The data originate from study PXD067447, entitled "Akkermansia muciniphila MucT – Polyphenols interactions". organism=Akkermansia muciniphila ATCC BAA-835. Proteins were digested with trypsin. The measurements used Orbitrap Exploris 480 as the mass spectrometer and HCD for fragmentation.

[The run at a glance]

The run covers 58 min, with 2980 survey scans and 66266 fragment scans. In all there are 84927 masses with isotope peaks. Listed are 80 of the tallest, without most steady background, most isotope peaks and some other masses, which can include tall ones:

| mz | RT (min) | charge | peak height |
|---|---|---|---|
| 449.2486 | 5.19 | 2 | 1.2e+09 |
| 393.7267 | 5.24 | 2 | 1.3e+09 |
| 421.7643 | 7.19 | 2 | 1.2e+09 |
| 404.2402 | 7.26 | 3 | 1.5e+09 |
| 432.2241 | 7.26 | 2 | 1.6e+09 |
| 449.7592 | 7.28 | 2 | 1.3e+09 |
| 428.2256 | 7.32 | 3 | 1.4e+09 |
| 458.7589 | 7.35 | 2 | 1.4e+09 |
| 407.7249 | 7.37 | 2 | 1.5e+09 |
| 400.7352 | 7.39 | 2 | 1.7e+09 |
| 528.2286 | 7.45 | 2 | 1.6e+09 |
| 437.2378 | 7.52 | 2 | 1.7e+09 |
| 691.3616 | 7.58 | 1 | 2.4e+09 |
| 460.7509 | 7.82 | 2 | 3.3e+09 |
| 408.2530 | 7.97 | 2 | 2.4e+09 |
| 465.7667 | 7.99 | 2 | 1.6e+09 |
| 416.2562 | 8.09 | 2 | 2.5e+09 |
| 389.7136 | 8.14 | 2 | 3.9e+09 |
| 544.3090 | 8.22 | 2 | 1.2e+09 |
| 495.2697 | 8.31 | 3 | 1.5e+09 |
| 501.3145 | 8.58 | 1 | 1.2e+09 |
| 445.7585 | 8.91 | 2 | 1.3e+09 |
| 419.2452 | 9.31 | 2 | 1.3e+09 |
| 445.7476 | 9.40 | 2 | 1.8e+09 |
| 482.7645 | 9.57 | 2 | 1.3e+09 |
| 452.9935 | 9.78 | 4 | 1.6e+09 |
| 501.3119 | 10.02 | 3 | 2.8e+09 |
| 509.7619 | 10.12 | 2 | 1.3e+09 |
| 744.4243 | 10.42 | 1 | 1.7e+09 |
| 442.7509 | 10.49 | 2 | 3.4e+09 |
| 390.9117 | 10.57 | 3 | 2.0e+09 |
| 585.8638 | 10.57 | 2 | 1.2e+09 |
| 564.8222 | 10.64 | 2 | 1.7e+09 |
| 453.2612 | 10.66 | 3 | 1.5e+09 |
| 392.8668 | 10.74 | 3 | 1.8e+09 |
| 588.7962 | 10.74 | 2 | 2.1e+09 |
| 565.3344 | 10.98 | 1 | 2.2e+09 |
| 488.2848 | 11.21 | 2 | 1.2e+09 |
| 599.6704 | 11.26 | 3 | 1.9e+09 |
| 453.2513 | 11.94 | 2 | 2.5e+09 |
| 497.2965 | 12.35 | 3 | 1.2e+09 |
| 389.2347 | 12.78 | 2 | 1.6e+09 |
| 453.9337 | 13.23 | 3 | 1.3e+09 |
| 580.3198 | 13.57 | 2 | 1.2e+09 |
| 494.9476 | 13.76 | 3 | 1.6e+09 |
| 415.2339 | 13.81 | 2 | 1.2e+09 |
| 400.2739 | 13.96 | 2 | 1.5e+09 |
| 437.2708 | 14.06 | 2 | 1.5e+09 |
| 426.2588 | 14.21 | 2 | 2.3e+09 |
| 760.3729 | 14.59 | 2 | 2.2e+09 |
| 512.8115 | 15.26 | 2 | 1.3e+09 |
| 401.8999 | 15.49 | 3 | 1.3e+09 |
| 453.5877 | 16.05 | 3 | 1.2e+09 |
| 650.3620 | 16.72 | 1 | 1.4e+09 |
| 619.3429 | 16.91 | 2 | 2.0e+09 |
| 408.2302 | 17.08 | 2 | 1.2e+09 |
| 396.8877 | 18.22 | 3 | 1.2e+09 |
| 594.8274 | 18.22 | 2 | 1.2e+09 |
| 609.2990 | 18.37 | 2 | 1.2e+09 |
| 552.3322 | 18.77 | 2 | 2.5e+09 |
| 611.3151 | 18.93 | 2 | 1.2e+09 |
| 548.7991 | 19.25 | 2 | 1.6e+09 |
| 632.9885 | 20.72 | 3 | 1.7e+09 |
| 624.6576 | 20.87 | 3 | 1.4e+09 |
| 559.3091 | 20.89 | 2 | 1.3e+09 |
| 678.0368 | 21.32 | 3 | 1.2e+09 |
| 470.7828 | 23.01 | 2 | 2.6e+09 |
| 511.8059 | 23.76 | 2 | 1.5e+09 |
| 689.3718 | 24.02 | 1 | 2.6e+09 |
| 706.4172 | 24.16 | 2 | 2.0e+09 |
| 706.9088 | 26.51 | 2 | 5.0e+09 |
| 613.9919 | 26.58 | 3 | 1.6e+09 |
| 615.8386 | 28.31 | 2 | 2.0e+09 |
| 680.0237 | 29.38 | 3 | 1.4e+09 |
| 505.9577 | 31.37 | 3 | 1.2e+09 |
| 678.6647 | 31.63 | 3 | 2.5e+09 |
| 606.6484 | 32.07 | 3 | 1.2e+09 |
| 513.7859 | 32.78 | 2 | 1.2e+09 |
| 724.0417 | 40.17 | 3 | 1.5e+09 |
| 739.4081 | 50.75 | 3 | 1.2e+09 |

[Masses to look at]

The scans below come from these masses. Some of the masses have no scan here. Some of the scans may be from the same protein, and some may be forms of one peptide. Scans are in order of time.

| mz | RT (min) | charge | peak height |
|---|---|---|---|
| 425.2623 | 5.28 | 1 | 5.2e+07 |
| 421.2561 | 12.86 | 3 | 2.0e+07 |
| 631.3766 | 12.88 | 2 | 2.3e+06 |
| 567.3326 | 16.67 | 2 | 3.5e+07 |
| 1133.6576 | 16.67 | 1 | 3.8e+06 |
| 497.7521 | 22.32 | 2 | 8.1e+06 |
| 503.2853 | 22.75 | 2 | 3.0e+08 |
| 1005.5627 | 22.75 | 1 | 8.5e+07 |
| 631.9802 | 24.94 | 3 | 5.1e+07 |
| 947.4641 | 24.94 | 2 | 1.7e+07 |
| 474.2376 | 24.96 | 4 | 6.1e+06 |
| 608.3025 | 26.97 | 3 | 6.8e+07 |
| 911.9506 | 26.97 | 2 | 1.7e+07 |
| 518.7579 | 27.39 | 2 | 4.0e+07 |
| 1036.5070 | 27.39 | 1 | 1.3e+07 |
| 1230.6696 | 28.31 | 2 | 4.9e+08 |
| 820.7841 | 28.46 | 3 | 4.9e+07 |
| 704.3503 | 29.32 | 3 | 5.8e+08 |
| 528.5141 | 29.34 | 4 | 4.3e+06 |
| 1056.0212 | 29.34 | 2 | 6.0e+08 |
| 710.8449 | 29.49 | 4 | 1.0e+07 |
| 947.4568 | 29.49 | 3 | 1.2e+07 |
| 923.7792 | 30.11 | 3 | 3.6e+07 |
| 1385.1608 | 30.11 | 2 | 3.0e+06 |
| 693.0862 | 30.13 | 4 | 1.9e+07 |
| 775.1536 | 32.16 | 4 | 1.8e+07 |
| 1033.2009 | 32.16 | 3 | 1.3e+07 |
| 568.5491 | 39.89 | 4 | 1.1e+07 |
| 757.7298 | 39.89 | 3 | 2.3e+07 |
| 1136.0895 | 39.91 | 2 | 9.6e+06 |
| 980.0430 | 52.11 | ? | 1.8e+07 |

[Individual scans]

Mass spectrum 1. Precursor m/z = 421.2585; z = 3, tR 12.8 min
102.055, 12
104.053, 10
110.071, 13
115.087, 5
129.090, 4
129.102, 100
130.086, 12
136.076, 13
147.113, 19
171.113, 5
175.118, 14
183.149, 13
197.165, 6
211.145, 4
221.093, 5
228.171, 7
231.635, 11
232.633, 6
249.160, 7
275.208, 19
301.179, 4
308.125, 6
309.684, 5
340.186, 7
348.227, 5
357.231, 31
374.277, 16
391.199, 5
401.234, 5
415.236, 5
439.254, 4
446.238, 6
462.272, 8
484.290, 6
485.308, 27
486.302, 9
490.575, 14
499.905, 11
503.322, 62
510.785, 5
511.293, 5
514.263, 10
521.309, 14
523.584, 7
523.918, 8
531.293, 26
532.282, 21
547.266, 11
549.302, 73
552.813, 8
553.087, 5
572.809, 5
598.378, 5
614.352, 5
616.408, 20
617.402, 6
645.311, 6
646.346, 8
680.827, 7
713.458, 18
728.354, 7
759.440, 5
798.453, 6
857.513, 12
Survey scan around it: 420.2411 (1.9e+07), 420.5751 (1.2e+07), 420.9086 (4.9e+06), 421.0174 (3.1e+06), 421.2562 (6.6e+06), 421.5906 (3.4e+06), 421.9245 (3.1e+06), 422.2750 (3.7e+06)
Annotation:
102.055,E immonium
129.102,y1-H2O
130.086,y1-NH3
136.076,Y immonium
147.113,y1
183.149,internal PI-CO
211.145,internal PI
221.093,internal YG
228.171,internal VK
231.635,b4²⁺
275.208,y2
308.125,internal YGS
340.186,internal PIE
348.227,y6-H2O²⁺
357.231,y6²⁺
374.277,y3
439.254,internal PIEV
462.272,b4
485.308,y4-H2O
503.322,y4
510.785,y9²⁺
521.309,a5
531.293,b5-H2O
532.282,b5-NH3
549.302,b5
616.408,y5
646.346,b6
713.458,y6
759.440,b7
857.513,y8
Top candidate: KIYGSPIEVKK, probability 90%
Protein: ROK family protein (Amuc_0590, B2UPF0)

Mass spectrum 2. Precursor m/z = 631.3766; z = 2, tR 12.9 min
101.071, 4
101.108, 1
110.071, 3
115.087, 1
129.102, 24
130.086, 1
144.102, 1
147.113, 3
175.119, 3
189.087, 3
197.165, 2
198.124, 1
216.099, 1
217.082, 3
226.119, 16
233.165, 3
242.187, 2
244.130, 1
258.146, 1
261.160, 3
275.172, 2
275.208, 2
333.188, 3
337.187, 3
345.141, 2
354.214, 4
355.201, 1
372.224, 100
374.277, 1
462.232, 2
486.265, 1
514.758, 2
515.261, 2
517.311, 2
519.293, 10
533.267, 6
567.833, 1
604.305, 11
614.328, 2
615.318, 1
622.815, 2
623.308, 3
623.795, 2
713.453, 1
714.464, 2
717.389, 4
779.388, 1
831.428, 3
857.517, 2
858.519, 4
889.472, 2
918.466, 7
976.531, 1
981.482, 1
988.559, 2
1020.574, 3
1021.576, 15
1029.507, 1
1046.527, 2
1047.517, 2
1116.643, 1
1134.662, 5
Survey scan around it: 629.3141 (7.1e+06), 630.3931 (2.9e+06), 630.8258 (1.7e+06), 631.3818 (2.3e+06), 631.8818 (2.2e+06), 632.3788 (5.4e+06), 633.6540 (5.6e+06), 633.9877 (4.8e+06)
The same neutral mass as scan 1, in a different charge state and at about the same time. Shared peaks include scan 1's y1, y2, y3, y6 and y8.
Annotation:
101.108,a1
129.102,y1-H2O
130.086,y1-NH3
147.113,y1
242.187,b2
275.208,y2
374.277,y3
713.453,y6
857.517,y8
1020.574,y9
1116.643,y10-NH3
Top candidate: KIYGSPIEVKK, probability 90%
Protein: ROK family protein (Amuc_0590, B2UPF0)

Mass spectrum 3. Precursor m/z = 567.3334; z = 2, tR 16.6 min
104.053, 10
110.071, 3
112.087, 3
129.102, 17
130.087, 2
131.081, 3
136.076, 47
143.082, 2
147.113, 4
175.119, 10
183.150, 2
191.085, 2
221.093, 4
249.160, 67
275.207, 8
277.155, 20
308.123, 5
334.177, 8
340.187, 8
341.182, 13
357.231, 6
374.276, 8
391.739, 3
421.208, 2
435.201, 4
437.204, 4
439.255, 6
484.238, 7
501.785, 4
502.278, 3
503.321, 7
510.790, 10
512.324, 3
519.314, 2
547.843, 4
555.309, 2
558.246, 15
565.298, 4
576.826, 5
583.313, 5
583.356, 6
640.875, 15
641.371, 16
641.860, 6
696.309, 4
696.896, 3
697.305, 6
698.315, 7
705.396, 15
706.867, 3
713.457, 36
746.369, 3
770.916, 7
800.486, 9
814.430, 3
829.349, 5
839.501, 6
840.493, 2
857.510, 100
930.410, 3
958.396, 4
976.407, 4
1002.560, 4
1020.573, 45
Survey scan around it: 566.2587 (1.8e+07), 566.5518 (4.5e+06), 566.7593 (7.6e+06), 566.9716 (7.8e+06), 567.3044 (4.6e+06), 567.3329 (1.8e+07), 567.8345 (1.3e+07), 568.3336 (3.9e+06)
Compared with scan 2, the neutral mass is about 128.09 Da lighter. Shared peaks include scan 2's y1, y2, y3, y6, y8 and y9.
Annotation:
129.102,y1-H2O
130.087,y1-NH3
136.076,Y immonium
147.113,y1
221.093,internal YG
249.160,a2
275.207,y2
277.155,b2
308.123,internal YGS
334.177,b3
340.187,internal PIE
357.231,y6²⁺
374.276,y3
391.739,y7-H2O²⁺
421.208,b4
439.255,internal PIEV
501.785,y9-H2O²⁺
502.278,y9-NH3²⁺
503.321,y4
510.790,y9²⁺
713.457,y6
800.486,y7
839.501,y8-H2O
857.510,y8
1002.560,y9-H2O
1020.573,y9
Top candidate: IYGSPIEVKK, probability 99%
Protein: ROK family protein (Amuc_0590, B2UPF0)

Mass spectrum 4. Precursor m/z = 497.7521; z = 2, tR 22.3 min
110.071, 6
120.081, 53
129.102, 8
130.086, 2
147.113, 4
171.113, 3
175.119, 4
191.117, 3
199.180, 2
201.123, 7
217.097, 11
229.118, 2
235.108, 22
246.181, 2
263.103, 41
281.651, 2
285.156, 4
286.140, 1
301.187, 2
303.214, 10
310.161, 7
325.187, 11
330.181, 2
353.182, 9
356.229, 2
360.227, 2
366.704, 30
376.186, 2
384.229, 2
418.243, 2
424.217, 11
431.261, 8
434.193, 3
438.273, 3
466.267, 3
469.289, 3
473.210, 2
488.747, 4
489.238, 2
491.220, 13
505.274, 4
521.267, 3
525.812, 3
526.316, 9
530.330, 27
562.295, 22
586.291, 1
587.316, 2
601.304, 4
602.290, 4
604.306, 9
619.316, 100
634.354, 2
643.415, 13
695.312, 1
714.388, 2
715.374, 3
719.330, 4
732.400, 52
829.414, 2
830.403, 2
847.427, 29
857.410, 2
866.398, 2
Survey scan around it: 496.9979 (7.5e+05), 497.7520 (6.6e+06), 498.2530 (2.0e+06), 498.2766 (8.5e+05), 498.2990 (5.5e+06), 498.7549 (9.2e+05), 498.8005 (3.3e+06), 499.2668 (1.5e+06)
Annotation:
120.081,F immonium
129.102,y1-H2O
130.086,y1-NH3
147.113,y1
171.113,internal LG
201.123,internal DL-CO
229.118,internal DL
235.108,a2
263.103,b2
281.651,y5²⁺
286.140,internal DLG
303.214,y2
310.161,y6²⁺
366.704,y7²⁺
376.186,b3
418.243,y3
424.217,y8²⁺
488.747,p-H2O²⁺
489.238,p-NH3²⁺
505.274,y4
562.295,y5
601.304,y6-H2O
602.290,y6-NH3
619.316,y6
714.388,y7-H2O
715.374,y7-NH3
732.400,y7
829.414,y8-H2O
830.403,y8-NH3
847.427,y8
Top candidate: FDLGGSDRK, probability 99%
Protein: ROK family protein (Amuc_0590, B2UPF0)

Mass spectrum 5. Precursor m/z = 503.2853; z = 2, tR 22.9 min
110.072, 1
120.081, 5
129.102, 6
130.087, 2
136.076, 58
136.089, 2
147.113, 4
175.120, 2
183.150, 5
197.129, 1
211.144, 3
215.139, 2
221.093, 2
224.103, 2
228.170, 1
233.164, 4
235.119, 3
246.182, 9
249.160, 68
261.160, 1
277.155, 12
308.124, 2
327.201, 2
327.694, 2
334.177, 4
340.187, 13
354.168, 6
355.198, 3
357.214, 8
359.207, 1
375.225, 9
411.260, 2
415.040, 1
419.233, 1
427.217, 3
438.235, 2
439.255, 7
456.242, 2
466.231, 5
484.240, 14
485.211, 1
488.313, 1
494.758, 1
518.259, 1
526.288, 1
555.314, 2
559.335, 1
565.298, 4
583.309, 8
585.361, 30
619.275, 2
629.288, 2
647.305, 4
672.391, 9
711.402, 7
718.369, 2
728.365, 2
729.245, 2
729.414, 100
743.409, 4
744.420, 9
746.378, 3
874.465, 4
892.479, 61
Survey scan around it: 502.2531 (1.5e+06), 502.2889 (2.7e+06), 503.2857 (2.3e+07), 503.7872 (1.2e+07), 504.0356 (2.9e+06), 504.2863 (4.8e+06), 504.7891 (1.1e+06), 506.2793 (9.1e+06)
Relative to scan 3, the neutral mass is about 128.10 Da lighter. Recurring here: scan 3's b2, b3 and y1. Shifted by that mass: that scan's y3 to 246.182 (y2 here), y4 to 375.225 (y3 here), y6 to 585.361 (y5 here), y7 to 672.391 (y6 here), y8 to 729.414 (y7 here).
Annotation:
129.102,y1-H2O
130.087,y1-NH3
136.076,Y immonium
147.113,y1
183.150,internal PI-CO
211.144,internal PI
221.093,internal YG
228.170,y2-H2O
246.182,y2
249.160,a2
277.155,b2
308.124,internal YGS
327.694,y6-H2O²⁺
334.177,b3
340.187,internal PIE
355.198,internal GSPI
357.214,y3-H2O
375.225,y3
427.217,internal SPIE
439.255,internal PIEV
488.313,y4
518.259,b5
585.361,y5
672.391,y6
711.402,y7-H2O
729.414,y7
874.465,y8-H2O
892.479,y8
Top candidate: IYGSPIEVK, probability 99%
Protein: ROK family protein (Amuc_0590, B2UPF0)

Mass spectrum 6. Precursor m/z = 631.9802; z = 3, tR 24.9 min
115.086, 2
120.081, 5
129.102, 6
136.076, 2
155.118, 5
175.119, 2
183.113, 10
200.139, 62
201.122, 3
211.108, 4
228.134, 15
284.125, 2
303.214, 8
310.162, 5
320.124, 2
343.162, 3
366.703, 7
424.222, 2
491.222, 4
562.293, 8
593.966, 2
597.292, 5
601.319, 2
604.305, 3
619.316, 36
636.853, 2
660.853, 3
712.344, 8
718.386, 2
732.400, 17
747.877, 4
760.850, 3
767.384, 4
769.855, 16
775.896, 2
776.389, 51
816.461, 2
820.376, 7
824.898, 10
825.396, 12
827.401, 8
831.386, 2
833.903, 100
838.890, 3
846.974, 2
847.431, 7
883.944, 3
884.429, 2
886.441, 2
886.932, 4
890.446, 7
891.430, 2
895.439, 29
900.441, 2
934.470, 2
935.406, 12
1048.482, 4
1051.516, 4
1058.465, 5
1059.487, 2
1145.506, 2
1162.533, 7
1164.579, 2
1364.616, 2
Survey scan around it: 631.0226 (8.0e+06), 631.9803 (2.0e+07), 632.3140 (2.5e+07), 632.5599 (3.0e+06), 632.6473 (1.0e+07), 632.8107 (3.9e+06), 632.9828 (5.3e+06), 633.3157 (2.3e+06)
Against scan 4, the neutral mass is about 899.43 Da heavier. The peaks in common include scan 4's y2, y5, y6, y6²⁺, y7, y7²⁺ and y8. Shifted by that mass: that scan's b2 to 1162.533 (b10 here).
Annotation:
120.081,F immonium
129.102,y1-H2O
200.139,a2
211.108,b2-NH3
228.134,b2
303.214,y2
310.162,y6²⁺
320.124,internal GFD
343.162,b3
366.703,y7²⁺
562.293,y5
593.966,y16³⁺
619.316,y6
660.853,y12²⁺
732.400,y7
747.877,y13²⁺
767.384,y14-H2O²⁺
776.389,y14²⁺
824.898,y15-H2O²⁺
825.396,b7-H2O
833.903,y15²⁺
847.431,y8
890.446,y16²⁺
900.441,b8
1051.516,y10
1145.506,b10-NH3
1162.533,b10
Top candidate: NLDGC(+71.04)RIGFDLGGSDRK, probability 90%
Protein: ROK family protein (Amuc_0590, B2UPF0)

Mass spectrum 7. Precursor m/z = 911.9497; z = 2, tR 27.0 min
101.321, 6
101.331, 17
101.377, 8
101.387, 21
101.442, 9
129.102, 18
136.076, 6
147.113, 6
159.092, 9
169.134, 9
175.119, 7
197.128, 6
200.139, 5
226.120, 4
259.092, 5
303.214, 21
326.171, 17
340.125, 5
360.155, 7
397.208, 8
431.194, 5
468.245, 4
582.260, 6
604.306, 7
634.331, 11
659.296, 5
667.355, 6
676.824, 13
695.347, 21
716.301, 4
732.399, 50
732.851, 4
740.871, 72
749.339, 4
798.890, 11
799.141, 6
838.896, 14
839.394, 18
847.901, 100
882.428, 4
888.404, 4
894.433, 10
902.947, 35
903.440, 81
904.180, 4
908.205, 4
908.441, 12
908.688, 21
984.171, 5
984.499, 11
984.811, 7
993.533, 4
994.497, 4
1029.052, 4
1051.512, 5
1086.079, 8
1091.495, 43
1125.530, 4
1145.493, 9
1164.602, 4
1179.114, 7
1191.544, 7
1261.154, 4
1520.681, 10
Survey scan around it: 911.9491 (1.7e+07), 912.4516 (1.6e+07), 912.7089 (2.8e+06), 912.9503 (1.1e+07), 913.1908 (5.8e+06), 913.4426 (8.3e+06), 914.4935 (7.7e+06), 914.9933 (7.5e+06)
Compared with scan 6, the neutral mass is about 71.03 Da lighter. The peaks in common include that scan's y2, y7 and y10. Shifted by that mass, divided by the ion's charge: that scan's b10 to 1091.495, y14²⁺ to 740.871.
Annotation:
129.102,y1-H2O
147.113,y1
200.139,a2
303.214,y2
659.296,b6
732.399,y7
740.871,y14²⁺
838.896,b16²⁺
839.394,b16²⁺ isotope
902.947,p-H2O²⁺
903.440,p-NH3²⁺
994.497,y9
1051.512,y10
1091.495,b10
1164.602,y11
1520.681,b15
Top candidate: NLDGCRIGFDLGGSDRK, probability 90%
Protein: ROK family protein (Amuc_0590, B2UPF0)

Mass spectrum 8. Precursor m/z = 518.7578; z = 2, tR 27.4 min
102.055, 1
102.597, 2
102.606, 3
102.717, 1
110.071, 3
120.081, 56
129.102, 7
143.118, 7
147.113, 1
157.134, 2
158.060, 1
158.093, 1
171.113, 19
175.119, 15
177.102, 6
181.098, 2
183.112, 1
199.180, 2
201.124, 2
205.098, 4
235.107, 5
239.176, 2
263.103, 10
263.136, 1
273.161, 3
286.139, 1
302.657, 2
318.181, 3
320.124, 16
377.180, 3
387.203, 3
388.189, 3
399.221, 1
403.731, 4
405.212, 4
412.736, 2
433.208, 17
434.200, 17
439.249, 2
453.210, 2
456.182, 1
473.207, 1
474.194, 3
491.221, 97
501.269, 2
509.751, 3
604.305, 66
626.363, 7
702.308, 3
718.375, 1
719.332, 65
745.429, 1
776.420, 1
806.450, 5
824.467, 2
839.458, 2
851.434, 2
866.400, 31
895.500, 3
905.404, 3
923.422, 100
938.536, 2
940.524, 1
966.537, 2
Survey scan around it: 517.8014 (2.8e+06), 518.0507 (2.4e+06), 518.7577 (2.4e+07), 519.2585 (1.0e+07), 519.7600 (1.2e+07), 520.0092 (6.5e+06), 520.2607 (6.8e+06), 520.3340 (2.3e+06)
Annotation:
120.081,F immonium
143.118,a2
158.093,y1-NH3
171.113,b2
175.119,y1
177.102,internal GF-CO
205.098,internal GF
235.107,internal FD-CO
263.103,internal FD
286.139,internal DLG
302.657,y6²⁺
318.181,b3
320.124,internal GFD
377.180,y3
405.212,a4
433.208,b4
434.200,y4
453.210,y9-H2O²⁺
473.207,y5-H2O
474.194,y5-NH3
491.221,y5
509.751,p-H2O²⁺
604.305,y6
702.308,y7-NH3
719.332,y7
866.400,y8
905.404,y9-H2O
923.422,y9
Top candidate: IGFDLGGSDR, probability 99%
Protein: ROK family protein (Amuc_0590, B2UPF0)

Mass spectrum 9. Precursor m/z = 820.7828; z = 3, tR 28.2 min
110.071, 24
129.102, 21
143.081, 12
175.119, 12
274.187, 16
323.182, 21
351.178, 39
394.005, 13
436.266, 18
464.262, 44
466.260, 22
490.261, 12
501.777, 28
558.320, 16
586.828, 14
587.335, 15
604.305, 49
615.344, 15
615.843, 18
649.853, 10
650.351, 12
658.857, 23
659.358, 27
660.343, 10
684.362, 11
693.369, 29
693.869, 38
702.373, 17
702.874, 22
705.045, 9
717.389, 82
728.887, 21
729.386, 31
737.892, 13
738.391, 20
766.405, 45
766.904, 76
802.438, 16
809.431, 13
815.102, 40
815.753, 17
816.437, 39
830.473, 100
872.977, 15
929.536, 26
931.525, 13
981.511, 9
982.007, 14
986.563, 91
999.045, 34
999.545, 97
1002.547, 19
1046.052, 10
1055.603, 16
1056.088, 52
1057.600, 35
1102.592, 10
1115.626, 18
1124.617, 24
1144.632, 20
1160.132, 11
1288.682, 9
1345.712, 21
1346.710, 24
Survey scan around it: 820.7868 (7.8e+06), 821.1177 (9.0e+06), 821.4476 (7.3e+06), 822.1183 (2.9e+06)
Annotation:
110.071,H immonium
143.081,b2
175.119,y1
274.187,y2
323.182,a4
351.178,b4
436.266,a5
464.262,b5
466.260,b9²⁺
490.261,y4
501.777,b10²⁺
558.320,b11²⁺
586.828,b12²⁺
587.335,b12²⁺ isotope
604.305,y5
615.344,b13²⁺
615.843,b13²⁺ isotope
649.853,b14-H2O²⁺
650.351,b14-H2O²⁺ isotope
658.857,b14²⁺
659.358,b14²⁺ isotope
693.369,b15-H2O²⁺
693.869,b15-H2O²⁺ isotope
702.373,b15²⁺
702.874,b15²⁺ isotope
717.389,y6
728.887,b16-H2O²⁺
729.386,b16-H2O²⁺ isotope
737.892,b16²⁺
738.391,b16²⁺ isotope
766.405,b17²⁺
766.904,b17²⁺ isotope
815.102,p-NH3³⁺
830.473,y7
929.536,y8
986.563,y9
999.045,y20²⁺
1002.547,b10
1057.600,y10
1115.626,b11
1144.632,y11
1288.682,y13
1345.712,y14
1346.710,y14 isotope
Top candidate: AAAHLPRVDAIGGSSAGVIINSEVR, probability 99%
Protein: ROK family protein (Amuc_0590, B2UPF0)

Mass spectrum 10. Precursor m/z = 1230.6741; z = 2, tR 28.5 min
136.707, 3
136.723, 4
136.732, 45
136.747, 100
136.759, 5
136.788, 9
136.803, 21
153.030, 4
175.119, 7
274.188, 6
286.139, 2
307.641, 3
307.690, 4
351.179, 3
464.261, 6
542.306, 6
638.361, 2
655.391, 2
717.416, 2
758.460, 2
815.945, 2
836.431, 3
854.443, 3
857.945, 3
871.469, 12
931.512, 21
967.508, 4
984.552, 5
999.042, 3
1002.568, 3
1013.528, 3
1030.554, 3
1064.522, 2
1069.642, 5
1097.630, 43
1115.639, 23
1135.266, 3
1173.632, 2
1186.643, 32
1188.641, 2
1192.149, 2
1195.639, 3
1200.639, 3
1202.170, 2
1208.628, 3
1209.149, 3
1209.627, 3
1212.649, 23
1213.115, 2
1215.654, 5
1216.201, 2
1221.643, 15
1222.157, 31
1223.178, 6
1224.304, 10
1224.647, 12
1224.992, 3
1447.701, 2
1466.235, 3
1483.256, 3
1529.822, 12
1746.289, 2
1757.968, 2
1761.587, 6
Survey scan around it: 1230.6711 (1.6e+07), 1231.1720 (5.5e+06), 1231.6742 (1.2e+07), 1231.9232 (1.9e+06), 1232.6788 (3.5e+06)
The same neutral mass as scan 9, at another charge and at about the same time. Recurring here: scan 9's b4, b5, b11, y1, y2 and y20²⁺.
Annotation:
175.119,y1
274.188,y2
286.139,internal VDA
351.179,b4
464.261,b5
717.416,b7
815.945,b18²⁺
931.512,b9
984.552,b10-H2O
999.042,y20²⁺
1097.630,b11-H2O
1115.639,b11
1186.643,y24-NH3²⁺
1212.649,b13-NH3
1222.157,p-NH3²⁺
1529.822,y16
Top candidate: AAAHLPRVDAIGGSSAGVIINSEVR, probability 90%
Protein: ROK family protein (Amuc_0590, B2UPF0)

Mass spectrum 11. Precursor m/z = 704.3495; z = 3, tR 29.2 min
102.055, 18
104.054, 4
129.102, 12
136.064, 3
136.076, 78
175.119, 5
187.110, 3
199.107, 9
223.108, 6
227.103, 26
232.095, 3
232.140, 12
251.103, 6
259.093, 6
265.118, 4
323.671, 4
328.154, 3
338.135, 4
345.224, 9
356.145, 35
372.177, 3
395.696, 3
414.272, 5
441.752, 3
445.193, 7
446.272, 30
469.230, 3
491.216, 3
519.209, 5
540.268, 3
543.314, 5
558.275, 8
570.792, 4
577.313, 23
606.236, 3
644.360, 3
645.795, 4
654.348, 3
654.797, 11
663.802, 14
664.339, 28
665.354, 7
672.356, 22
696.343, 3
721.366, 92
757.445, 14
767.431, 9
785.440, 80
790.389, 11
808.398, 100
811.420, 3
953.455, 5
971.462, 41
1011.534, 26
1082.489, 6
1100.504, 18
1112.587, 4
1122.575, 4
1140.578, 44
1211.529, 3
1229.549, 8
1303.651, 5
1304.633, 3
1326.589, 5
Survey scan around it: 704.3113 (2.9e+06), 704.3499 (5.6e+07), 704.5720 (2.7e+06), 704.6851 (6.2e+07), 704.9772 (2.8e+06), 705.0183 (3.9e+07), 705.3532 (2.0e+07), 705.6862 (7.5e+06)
Annotation:
102.055,E immonium
104.054,M immonium
136.076,Y immonium
175.119,y1
187.110,internal VS
199.107,internal PE-CO
223.108,internal YS-CO
227.103,internal PE
232.095,internal SGS
232.140,y2
251.103,internal YS
259.093,internal EE
323.671,y6-H2O²⁺
338.135,internal PEE-H2O
345.224,y3
356.145,internal PEE
372.177,internal EEL
395.696,y8-H2O²⁺
414.272,b4
441.752,b8²⁺
445.193,internal SVEE
446.272,y4
469.230,internal EELP
519.209,internal PEEY
543.314,b5
570.792,b10²⁺
577.313,y5
644.360,a6
654.348,b6-H2O
654.797,y12-H2O²⁺
663.802,y12²⁺
664.339,y6
672.356,b6
721.366,y7
757.445,a7
767.431,b7-H2O
785.440,b7
790.389,y8-H2O
808.398,y8
953.455,y9-H2O
971.462,y9
1011.534,b9
1082.489,y10-H2O
1100.504,y10
1112.587,a10
1122.575,b10-H2O
1140.578,b10
1211.529,y11-H2O
1229.549,y11
1303.651,b11
1326.589,y12
Top candidate: KVSVEELPEEYSGSMTLGR, probability 99%
Protein: ROK family protein (Amuc_0590, B2UPF0)

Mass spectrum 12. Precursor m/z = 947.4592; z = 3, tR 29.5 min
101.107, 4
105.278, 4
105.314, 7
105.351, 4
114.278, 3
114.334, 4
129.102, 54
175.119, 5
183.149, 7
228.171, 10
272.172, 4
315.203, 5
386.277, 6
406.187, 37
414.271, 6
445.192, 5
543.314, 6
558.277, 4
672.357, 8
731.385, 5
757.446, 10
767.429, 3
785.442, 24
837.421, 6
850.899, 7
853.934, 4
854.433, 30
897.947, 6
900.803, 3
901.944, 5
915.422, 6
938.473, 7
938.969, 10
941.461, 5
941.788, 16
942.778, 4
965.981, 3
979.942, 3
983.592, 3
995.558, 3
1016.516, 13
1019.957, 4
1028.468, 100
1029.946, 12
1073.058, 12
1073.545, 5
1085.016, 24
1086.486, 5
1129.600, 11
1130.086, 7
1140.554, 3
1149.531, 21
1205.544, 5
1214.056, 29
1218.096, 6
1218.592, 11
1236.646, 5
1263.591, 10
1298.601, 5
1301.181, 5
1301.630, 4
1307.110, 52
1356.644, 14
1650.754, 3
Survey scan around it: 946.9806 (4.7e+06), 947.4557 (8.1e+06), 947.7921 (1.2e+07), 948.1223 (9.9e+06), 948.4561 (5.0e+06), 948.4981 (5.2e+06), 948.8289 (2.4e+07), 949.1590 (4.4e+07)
Against scan 11, this peptide measures about 729.33 Da heavier. Recurring here: scan 11's b4, b5, b6, b7 and y1. Shifted by that mass, divided by the ion's charge: that scan's y12²⁺ to 1028.468 (y18²⁺ here).
Annotation:
101.107,a1
175.119,y1
228.171,b2
315.203,b3
386.277,a4
406.187,y3
414.271,b4
445.192,internal SVEE
543.314,b5
672.357,b6
757.446,a7
767.429,b7-H2O
785.442,b7
850.899,y15²⁺
915.422,y16²⁺
941.461,p-H2O³⁺
941.788,p-NH3³⁺
979.942,y17²⁺
1019.957,y18-NH3²⁺
1028.468,y18²⁺
1085.016,y19²⁺
1149.531,y20²⁺
1205.544,y21-NH3²⁺
1214.056,y21²⁺
1218.096,b22²⁺
1218.592,b22²⁺ isotope
1263.591,y22²⁺
1298.601,y23-NH3²⁺
1307.110,y23²⁺
1356.644,y24²⁺
Top candidate: KVSVEELPEEYSGSMTLGRNLDGC(+71.04)R, probability 75%
Protein: ROK family protein (Amuc_0590, B2UPF0), if the peptide is right

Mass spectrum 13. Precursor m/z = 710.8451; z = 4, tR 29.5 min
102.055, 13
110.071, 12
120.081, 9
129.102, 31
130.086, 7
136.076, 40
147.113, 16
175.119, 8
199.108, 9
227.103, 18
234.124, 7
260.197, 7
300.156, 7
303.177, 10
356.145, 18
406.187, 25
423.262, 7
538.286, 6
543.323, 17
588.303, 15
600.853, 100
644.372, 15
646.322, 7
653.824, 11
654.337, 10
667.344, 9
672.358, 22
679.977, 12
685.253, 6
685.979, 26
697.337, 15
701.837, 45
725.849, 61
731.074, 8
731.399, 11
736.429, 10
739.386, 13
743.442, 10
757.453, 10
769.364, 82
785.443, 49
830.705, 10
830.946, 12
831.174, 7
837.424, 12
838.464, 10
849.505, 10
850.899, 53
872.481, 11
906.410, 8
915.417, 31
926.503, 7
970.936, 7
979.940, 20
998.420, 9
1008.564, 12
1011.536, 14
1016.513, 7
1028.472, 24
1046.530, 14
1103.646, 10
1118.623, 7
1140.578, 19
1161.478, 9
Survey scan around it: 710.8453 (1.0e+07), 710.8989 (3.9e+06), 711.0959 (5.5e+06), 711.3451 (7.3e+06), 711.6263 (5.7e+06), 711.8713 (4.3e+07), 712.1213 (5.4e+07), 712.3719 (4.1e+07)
Relative to scan 11, this peptide measures about 729.32 Da heavier. The peaks in common include that scan's b6, b7, b9, b10 and y1. Shifted by that mass, divided by the ion's charge: scan 11's y12²⁺ to 1028.472 (y18²⁺ here).
Annotation:
102.055,E immonium
136.076,Y immonium
175.119,y1
199.108,internal PE-CO
227.103,internal PE
356.145,internal PEE
406.187,y3
588.303,y10²⁺
653.824,y11²⁺
672.358,b6
685.979,y18³⁺
697.337,y12²⁺
725.849,y13²⁺
769.364,y14²⁺
785.443,b7
850.899,y15²⁺
906.410,y16-H2O²⁺
915.417,y16²⁺
970.936,y17-H2O²⁺
979.940,y17²⁺
1011.536,b9
1028.472,y18²⁺
1140.578,b10
Top candidate: KVSVEELPEEYSGSMTLGRNLDGC(+71.04)R, probability 70%
Protein: ROK family protein (Amuc_0590, B2UPF0), if the peptide is right

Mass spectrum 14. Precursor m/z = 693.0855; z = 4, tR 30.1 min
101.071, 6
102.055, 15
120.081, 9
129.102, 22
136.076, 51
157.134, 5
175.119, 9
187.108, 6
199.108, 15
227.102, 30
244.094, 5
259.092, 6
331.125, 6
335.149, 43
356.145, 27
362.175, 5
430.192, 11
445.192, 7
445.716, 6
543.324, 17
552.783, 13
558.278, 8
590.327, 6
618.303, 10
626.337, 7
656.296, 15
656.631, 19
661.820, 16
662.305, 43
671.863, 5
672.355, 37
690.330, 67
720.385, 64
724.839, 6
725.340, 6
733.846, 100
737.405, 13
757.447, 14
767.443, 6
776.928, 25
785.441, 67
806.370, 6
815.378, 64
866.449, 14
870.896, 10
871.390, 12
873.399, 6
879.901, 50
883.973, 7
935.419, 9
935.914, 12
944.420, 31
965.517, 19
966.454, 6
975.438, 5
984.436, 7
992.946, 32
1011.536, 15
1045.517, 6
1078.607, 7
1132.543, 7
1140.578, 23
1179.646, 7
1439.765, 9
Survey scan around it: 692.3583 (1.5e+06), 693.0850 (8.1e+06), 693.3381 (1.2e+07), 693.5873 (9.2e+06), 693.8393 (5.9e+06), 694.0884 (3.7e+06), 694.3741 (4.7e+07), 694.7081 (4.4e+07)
Relative to scan 11, this peptide measures about 658.29 Da heavier. The peaks in common include scan 11's b6, b7, b9, b10 and y1. Moved by the same mass, divided by the ion's charge: scan 11's y12²⁺ to 992.946 (y18²⁺ here).
Annotation:
102.055,E immonium
136.076,Y immonium
175.119,y1
187.108,internal VS
199.108,internal PE-CO
227.102,internal PE
259.092,internal EE
335.149,y3
356.145,internal PEE
445.192,internal SVEE
445.716,y8²⁺
552.783,y10²⁺
618.303,y11²⁺
661.820,y12²⁺
662.305,y18³⁺
672.355,b6
690.330,y13²⁺
724.839,y14-H2O²⁺
725.340,y14-H2O²⁺ isotope
733.846,y14²⁺
757.447,a7
785.441,b7
806.370,y15-H2O²⁺
815.378,y15²⁺
870.896,y16-H2O²⁺
871.390,y16-NH3²⁺
873.399,y8-NH3
879.901,y16²⁺
935.419,y17-H2O²⁺
935.914,y17-NH3²⁺
944.420,y17²⁺
984.436,y18-NH3²⁺
992.946,y18²⁺
1011.536,b9
1140.578,b10
Top candidate: KVSVEELPEEYSGSMTLGRNLDGCR, probability 99%
Protein: ROK family protein (Amuc_0590, B2UPF0)

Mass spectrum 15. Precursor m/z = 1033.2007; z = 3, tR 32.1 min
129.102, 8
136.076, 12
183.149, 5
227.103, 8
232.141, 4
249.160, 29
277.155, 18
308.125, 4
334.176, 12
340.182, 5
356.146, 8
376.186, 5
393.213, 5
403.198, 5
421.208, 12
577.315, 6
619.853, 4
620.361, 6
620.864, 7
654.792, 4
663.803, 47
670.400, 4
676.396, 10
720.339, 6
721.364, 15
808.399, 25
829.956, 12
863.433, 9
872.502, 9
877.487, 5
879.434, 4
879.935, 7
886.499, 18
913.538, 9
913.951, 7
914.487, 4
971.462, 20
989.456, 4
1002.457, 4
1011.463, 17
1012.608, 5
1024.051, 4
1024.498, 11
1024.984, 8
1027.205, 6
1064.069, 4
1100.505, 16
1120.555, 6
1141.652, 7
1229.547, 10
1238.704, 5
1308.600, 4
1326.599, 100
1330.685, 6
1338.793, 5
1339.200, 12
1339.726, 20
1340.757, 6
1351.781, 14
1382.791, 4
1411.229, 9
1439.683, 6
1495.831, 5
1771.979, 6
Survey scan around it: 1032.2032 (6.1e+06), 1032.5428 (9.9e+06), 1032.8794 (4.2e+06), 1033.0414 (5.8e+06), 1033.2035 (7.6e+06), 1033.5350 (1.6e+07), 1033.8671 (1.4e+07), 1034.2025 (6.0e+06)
Against scan 11, this peptide measures about 986.55 Da heavier. Recurring here: scan 11's y5, y7, y8, y9, y10, y11, y12 and y12²⁺. Moved by the same mass, divided by the ion's charge: that scan's b7 to 1771.979 (b16 here), b10²⁺ to 1064.069 (b19²⁺ here).
Annotation:
136.076,Y immonium
227.103,internal PE
232.141,y2
249.160,a2
277.155,b2
308.125,internal YGS
334.176,b3
356.146,internal PEE
393.213,a4
403.198,b4-H2O
421.208,b4
577.315,y5
654.792,y12-H2O²⁺
663.803,y12²⁺
720.339,y13²⁺
721.364,y7
808.399,y8
829.956,b15²⁺
877.487,b16-H2O²⁺
886.499,b16²⁺
971.462,y9
1064.069,b19²⁺
1100.505,y10
1229.547,y11
1308.600,y12-H2O
1326.599,y12
1330.685,y24-NH3²⁺
1339.200,y24²⁺
1411.229,y26²⁺
1439.683,y13
1771.979,b16
Top candidate: IYGSPIEVKKVSVEELPEEYSGSMTLGR, probability 90%
Protein: ROK family protein (Amuc_0590, B2UPF0)

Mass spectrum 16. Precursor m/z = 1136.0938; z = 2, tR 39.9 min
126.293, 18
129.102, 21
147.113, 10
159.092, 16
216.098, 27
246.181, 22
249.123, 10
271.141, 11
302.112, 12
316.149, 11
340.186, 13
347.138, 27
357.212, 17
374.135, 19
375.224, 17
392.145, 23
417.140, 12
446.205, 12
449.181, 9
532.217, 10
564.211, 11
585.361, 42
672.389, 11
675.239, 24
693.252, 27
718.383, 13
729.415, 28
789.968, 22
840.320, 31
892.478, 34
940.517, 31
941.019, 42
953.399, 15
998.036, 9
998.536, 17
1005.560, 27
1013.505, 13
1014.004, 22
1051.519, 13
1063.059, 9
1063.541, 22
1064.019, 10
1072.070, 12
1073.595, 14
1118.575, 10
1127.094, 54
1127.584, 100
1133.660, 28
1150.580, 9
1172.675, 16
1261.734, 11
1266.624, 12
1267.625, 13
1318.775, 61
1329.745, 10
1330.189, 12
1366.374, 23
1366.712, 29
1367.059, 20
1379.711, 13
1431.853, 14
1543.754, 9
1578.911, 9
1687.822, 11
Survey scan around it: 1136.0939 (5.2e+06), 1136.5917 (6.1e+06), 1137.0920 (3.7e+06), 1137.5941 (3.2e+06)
Against scan 5, this peptide measures about 1265.62 Da heavier. The peaks in common include that scan's y1, y2, y3, y5, y6, y7 and y8.
Annotation:
129.102,y1-H2O
147.113,y1
159.092,W immonium
246.181,y2
249.123,a2
302.112,internal DW
340.186,internal PIE
357.212,y3-H2O
374.135,b3-H2O
375.224,y3
392.145,b3
417.140,internal DWD
449.181,internal FDW
564.211,internal FDWD
585.361,y5
672.389,y6
675.239,b5-H2O
693.252,b5
729.415,y7
789.968,y14²⁺
840.320,b6
892.478,y8
940.517,y16²⁺
941.019,y16²⁺ isotope
953.399,b7
998.036,y17²⁺
998.536,y17²⁺ isotope
1005.560,y9
1013.505,b17²⁺
1014.004,b17²⁺ isotope
1063.059,y18-NH3²⁺
1127.094,p-H2O²⁺
1127.584,p-NH3²⁺
1133.660,y10
1261.734,y11
1266.624,b10
1267.625,b10 isotope
1318.775,y12
1379.711,b11
1431.853,y13
1578.911,y14
Top candidate: EFDWDFIGKKIYGSPIEVK, probability 99%
Protein: ROK family protein (Amuc_0590, B2UPF0)

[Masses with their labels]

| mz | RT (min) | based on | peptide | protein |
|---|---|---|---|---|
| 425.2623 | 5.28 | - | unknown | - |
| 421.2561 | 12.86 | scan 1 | KIYGSPIEVKK | ROK family protein (B2UPF0) |
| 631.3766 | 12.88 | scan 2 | KIYGSPIEVKK | ROK family protein (B2UPF0) |
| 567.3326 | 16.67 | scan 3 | IYGSPIEVKK | ROK family protein (B2UPF0) |
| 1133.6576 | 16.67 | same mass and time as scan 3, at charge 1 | IYGSPIEVKK | ROK family protein (B2UPF0) |
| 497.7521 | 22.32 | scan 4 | FDLGGSDRK | ROK family protein (B2UPF0) |
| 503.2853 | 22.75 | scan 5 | IYGSPIEVK | ROK family protein (B2UPF0) |
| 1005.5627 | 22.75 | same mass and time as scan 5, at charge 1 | IYGSPIEVK | ROK family protein (B2UPF0) |
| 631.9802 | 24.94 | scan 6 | NLDGC(+71.04)RIGFDLGGSDRK | ROK family protein (B2UPF0) |
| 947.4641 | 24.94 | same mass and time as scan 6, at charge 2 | NLDGC(+71.04)RIGFDLGGSDRK | ROK family protein (B2UPF0) |
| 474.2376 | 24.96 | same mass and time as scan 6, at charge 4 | NLDGC(+71.04)RIGFDLGGSDRK | ROK family protein (B2UPF0) |
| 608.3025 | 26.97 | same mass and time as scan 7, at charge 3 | NLDGCRIGFDLGGSDRK | ROK family protein (B2UPF0) |
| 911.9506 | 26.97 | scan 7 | NLDGCRIGFDLGGSDRK | ROK family protein (B2UPF0) |
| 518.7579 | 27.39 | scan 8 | IGFDLGGSDR | ROK family protein (B2UPF0) |
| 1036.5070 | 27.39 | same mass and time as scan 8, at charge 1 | IGFDLGGSDR | ROK family protein (B2UPF0) |
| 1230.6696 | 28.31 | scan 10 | AAAHLPRVDAIGGSSAGVIINSEVR | ROK family protein (B2UPF0) |
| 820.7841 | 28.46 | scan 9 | AAAHLPRVDAIGGSSAGVIINSEVR | ROK family protein (B2UPF0) |
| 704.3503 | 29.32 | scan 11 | KVSVEELPEEYSGSMTLGR | ROK family protein (B2UPF0) |
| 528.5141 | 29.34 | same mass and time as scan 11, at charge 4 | KVSVEELPEEYSGSMTLGR | ROK family protein (B2UPF0) |
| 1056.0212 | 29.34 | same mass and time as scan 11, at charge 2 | KVSVEELPEEYSGSMTLGR | ROK family protein (B2UPF0) |
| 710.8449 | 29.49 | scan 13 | KVSVEELPEEYSGSMTLGRNLDGC(+71.04)R (uncertain) | ROK family protein (B2UPF0), if the peptide is right |
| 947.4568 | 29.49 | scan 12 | KVSVEELPEEYSGSMTLGRNLDGC(+71.04)R (uncertain) | ROK family protein (B2UPF0), if the peptide is right |
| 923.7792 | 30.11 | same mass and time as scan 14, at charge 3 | KVSVEELPEEYSGSMTLGRNLDGCR | ROK family protein (B2UPF0) |
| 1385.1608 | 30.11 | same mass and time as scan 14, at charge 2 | KVSVEELPEEYSGSMTLGRNLDGCR | ROK family protein (B2UPF0) |
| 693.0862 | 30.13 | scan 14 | KVSVEELPEEYSGSMTLGRNLDGCR | ROK family protein (B2UPF0) |
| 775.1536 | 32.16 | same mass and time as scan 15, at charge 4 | IYGSPIEVKKVSVEELPEEYSGSMTLGR | ROK family protein (B2UPF0) |
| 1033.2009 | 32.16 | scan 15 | IYGSPIEVKKVSVEELPEEYSGSMTLGR | ROK family protein (B2UPF0) |
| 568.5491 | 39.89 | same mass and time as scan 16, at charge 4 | EFDWDFIGKKIYGSPIEVK | ROK family protein (B2UPF0) |
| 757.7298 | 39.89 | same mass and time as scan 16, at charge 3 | EFDWDFIGKKIYGSPIEVK | ROK family protein (B2UPF0) |
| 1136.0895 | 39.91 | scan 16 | EFDWDFIGKKIYGSPIEVK | ROK family protein (B2UPF0) |
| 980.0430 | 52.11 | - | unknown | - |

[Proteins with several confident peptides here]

- Scans 1, 2, 3, 4, 5, 6, 7, 8, 9, 10, 11, 14, 15 and 16: 11 peptides of ROK family protein (Amuc_0590, B2UPF0). These scans cover residues 110-164 and 203-227 of its 460 residues. Scans 12 and 13 may belong here too.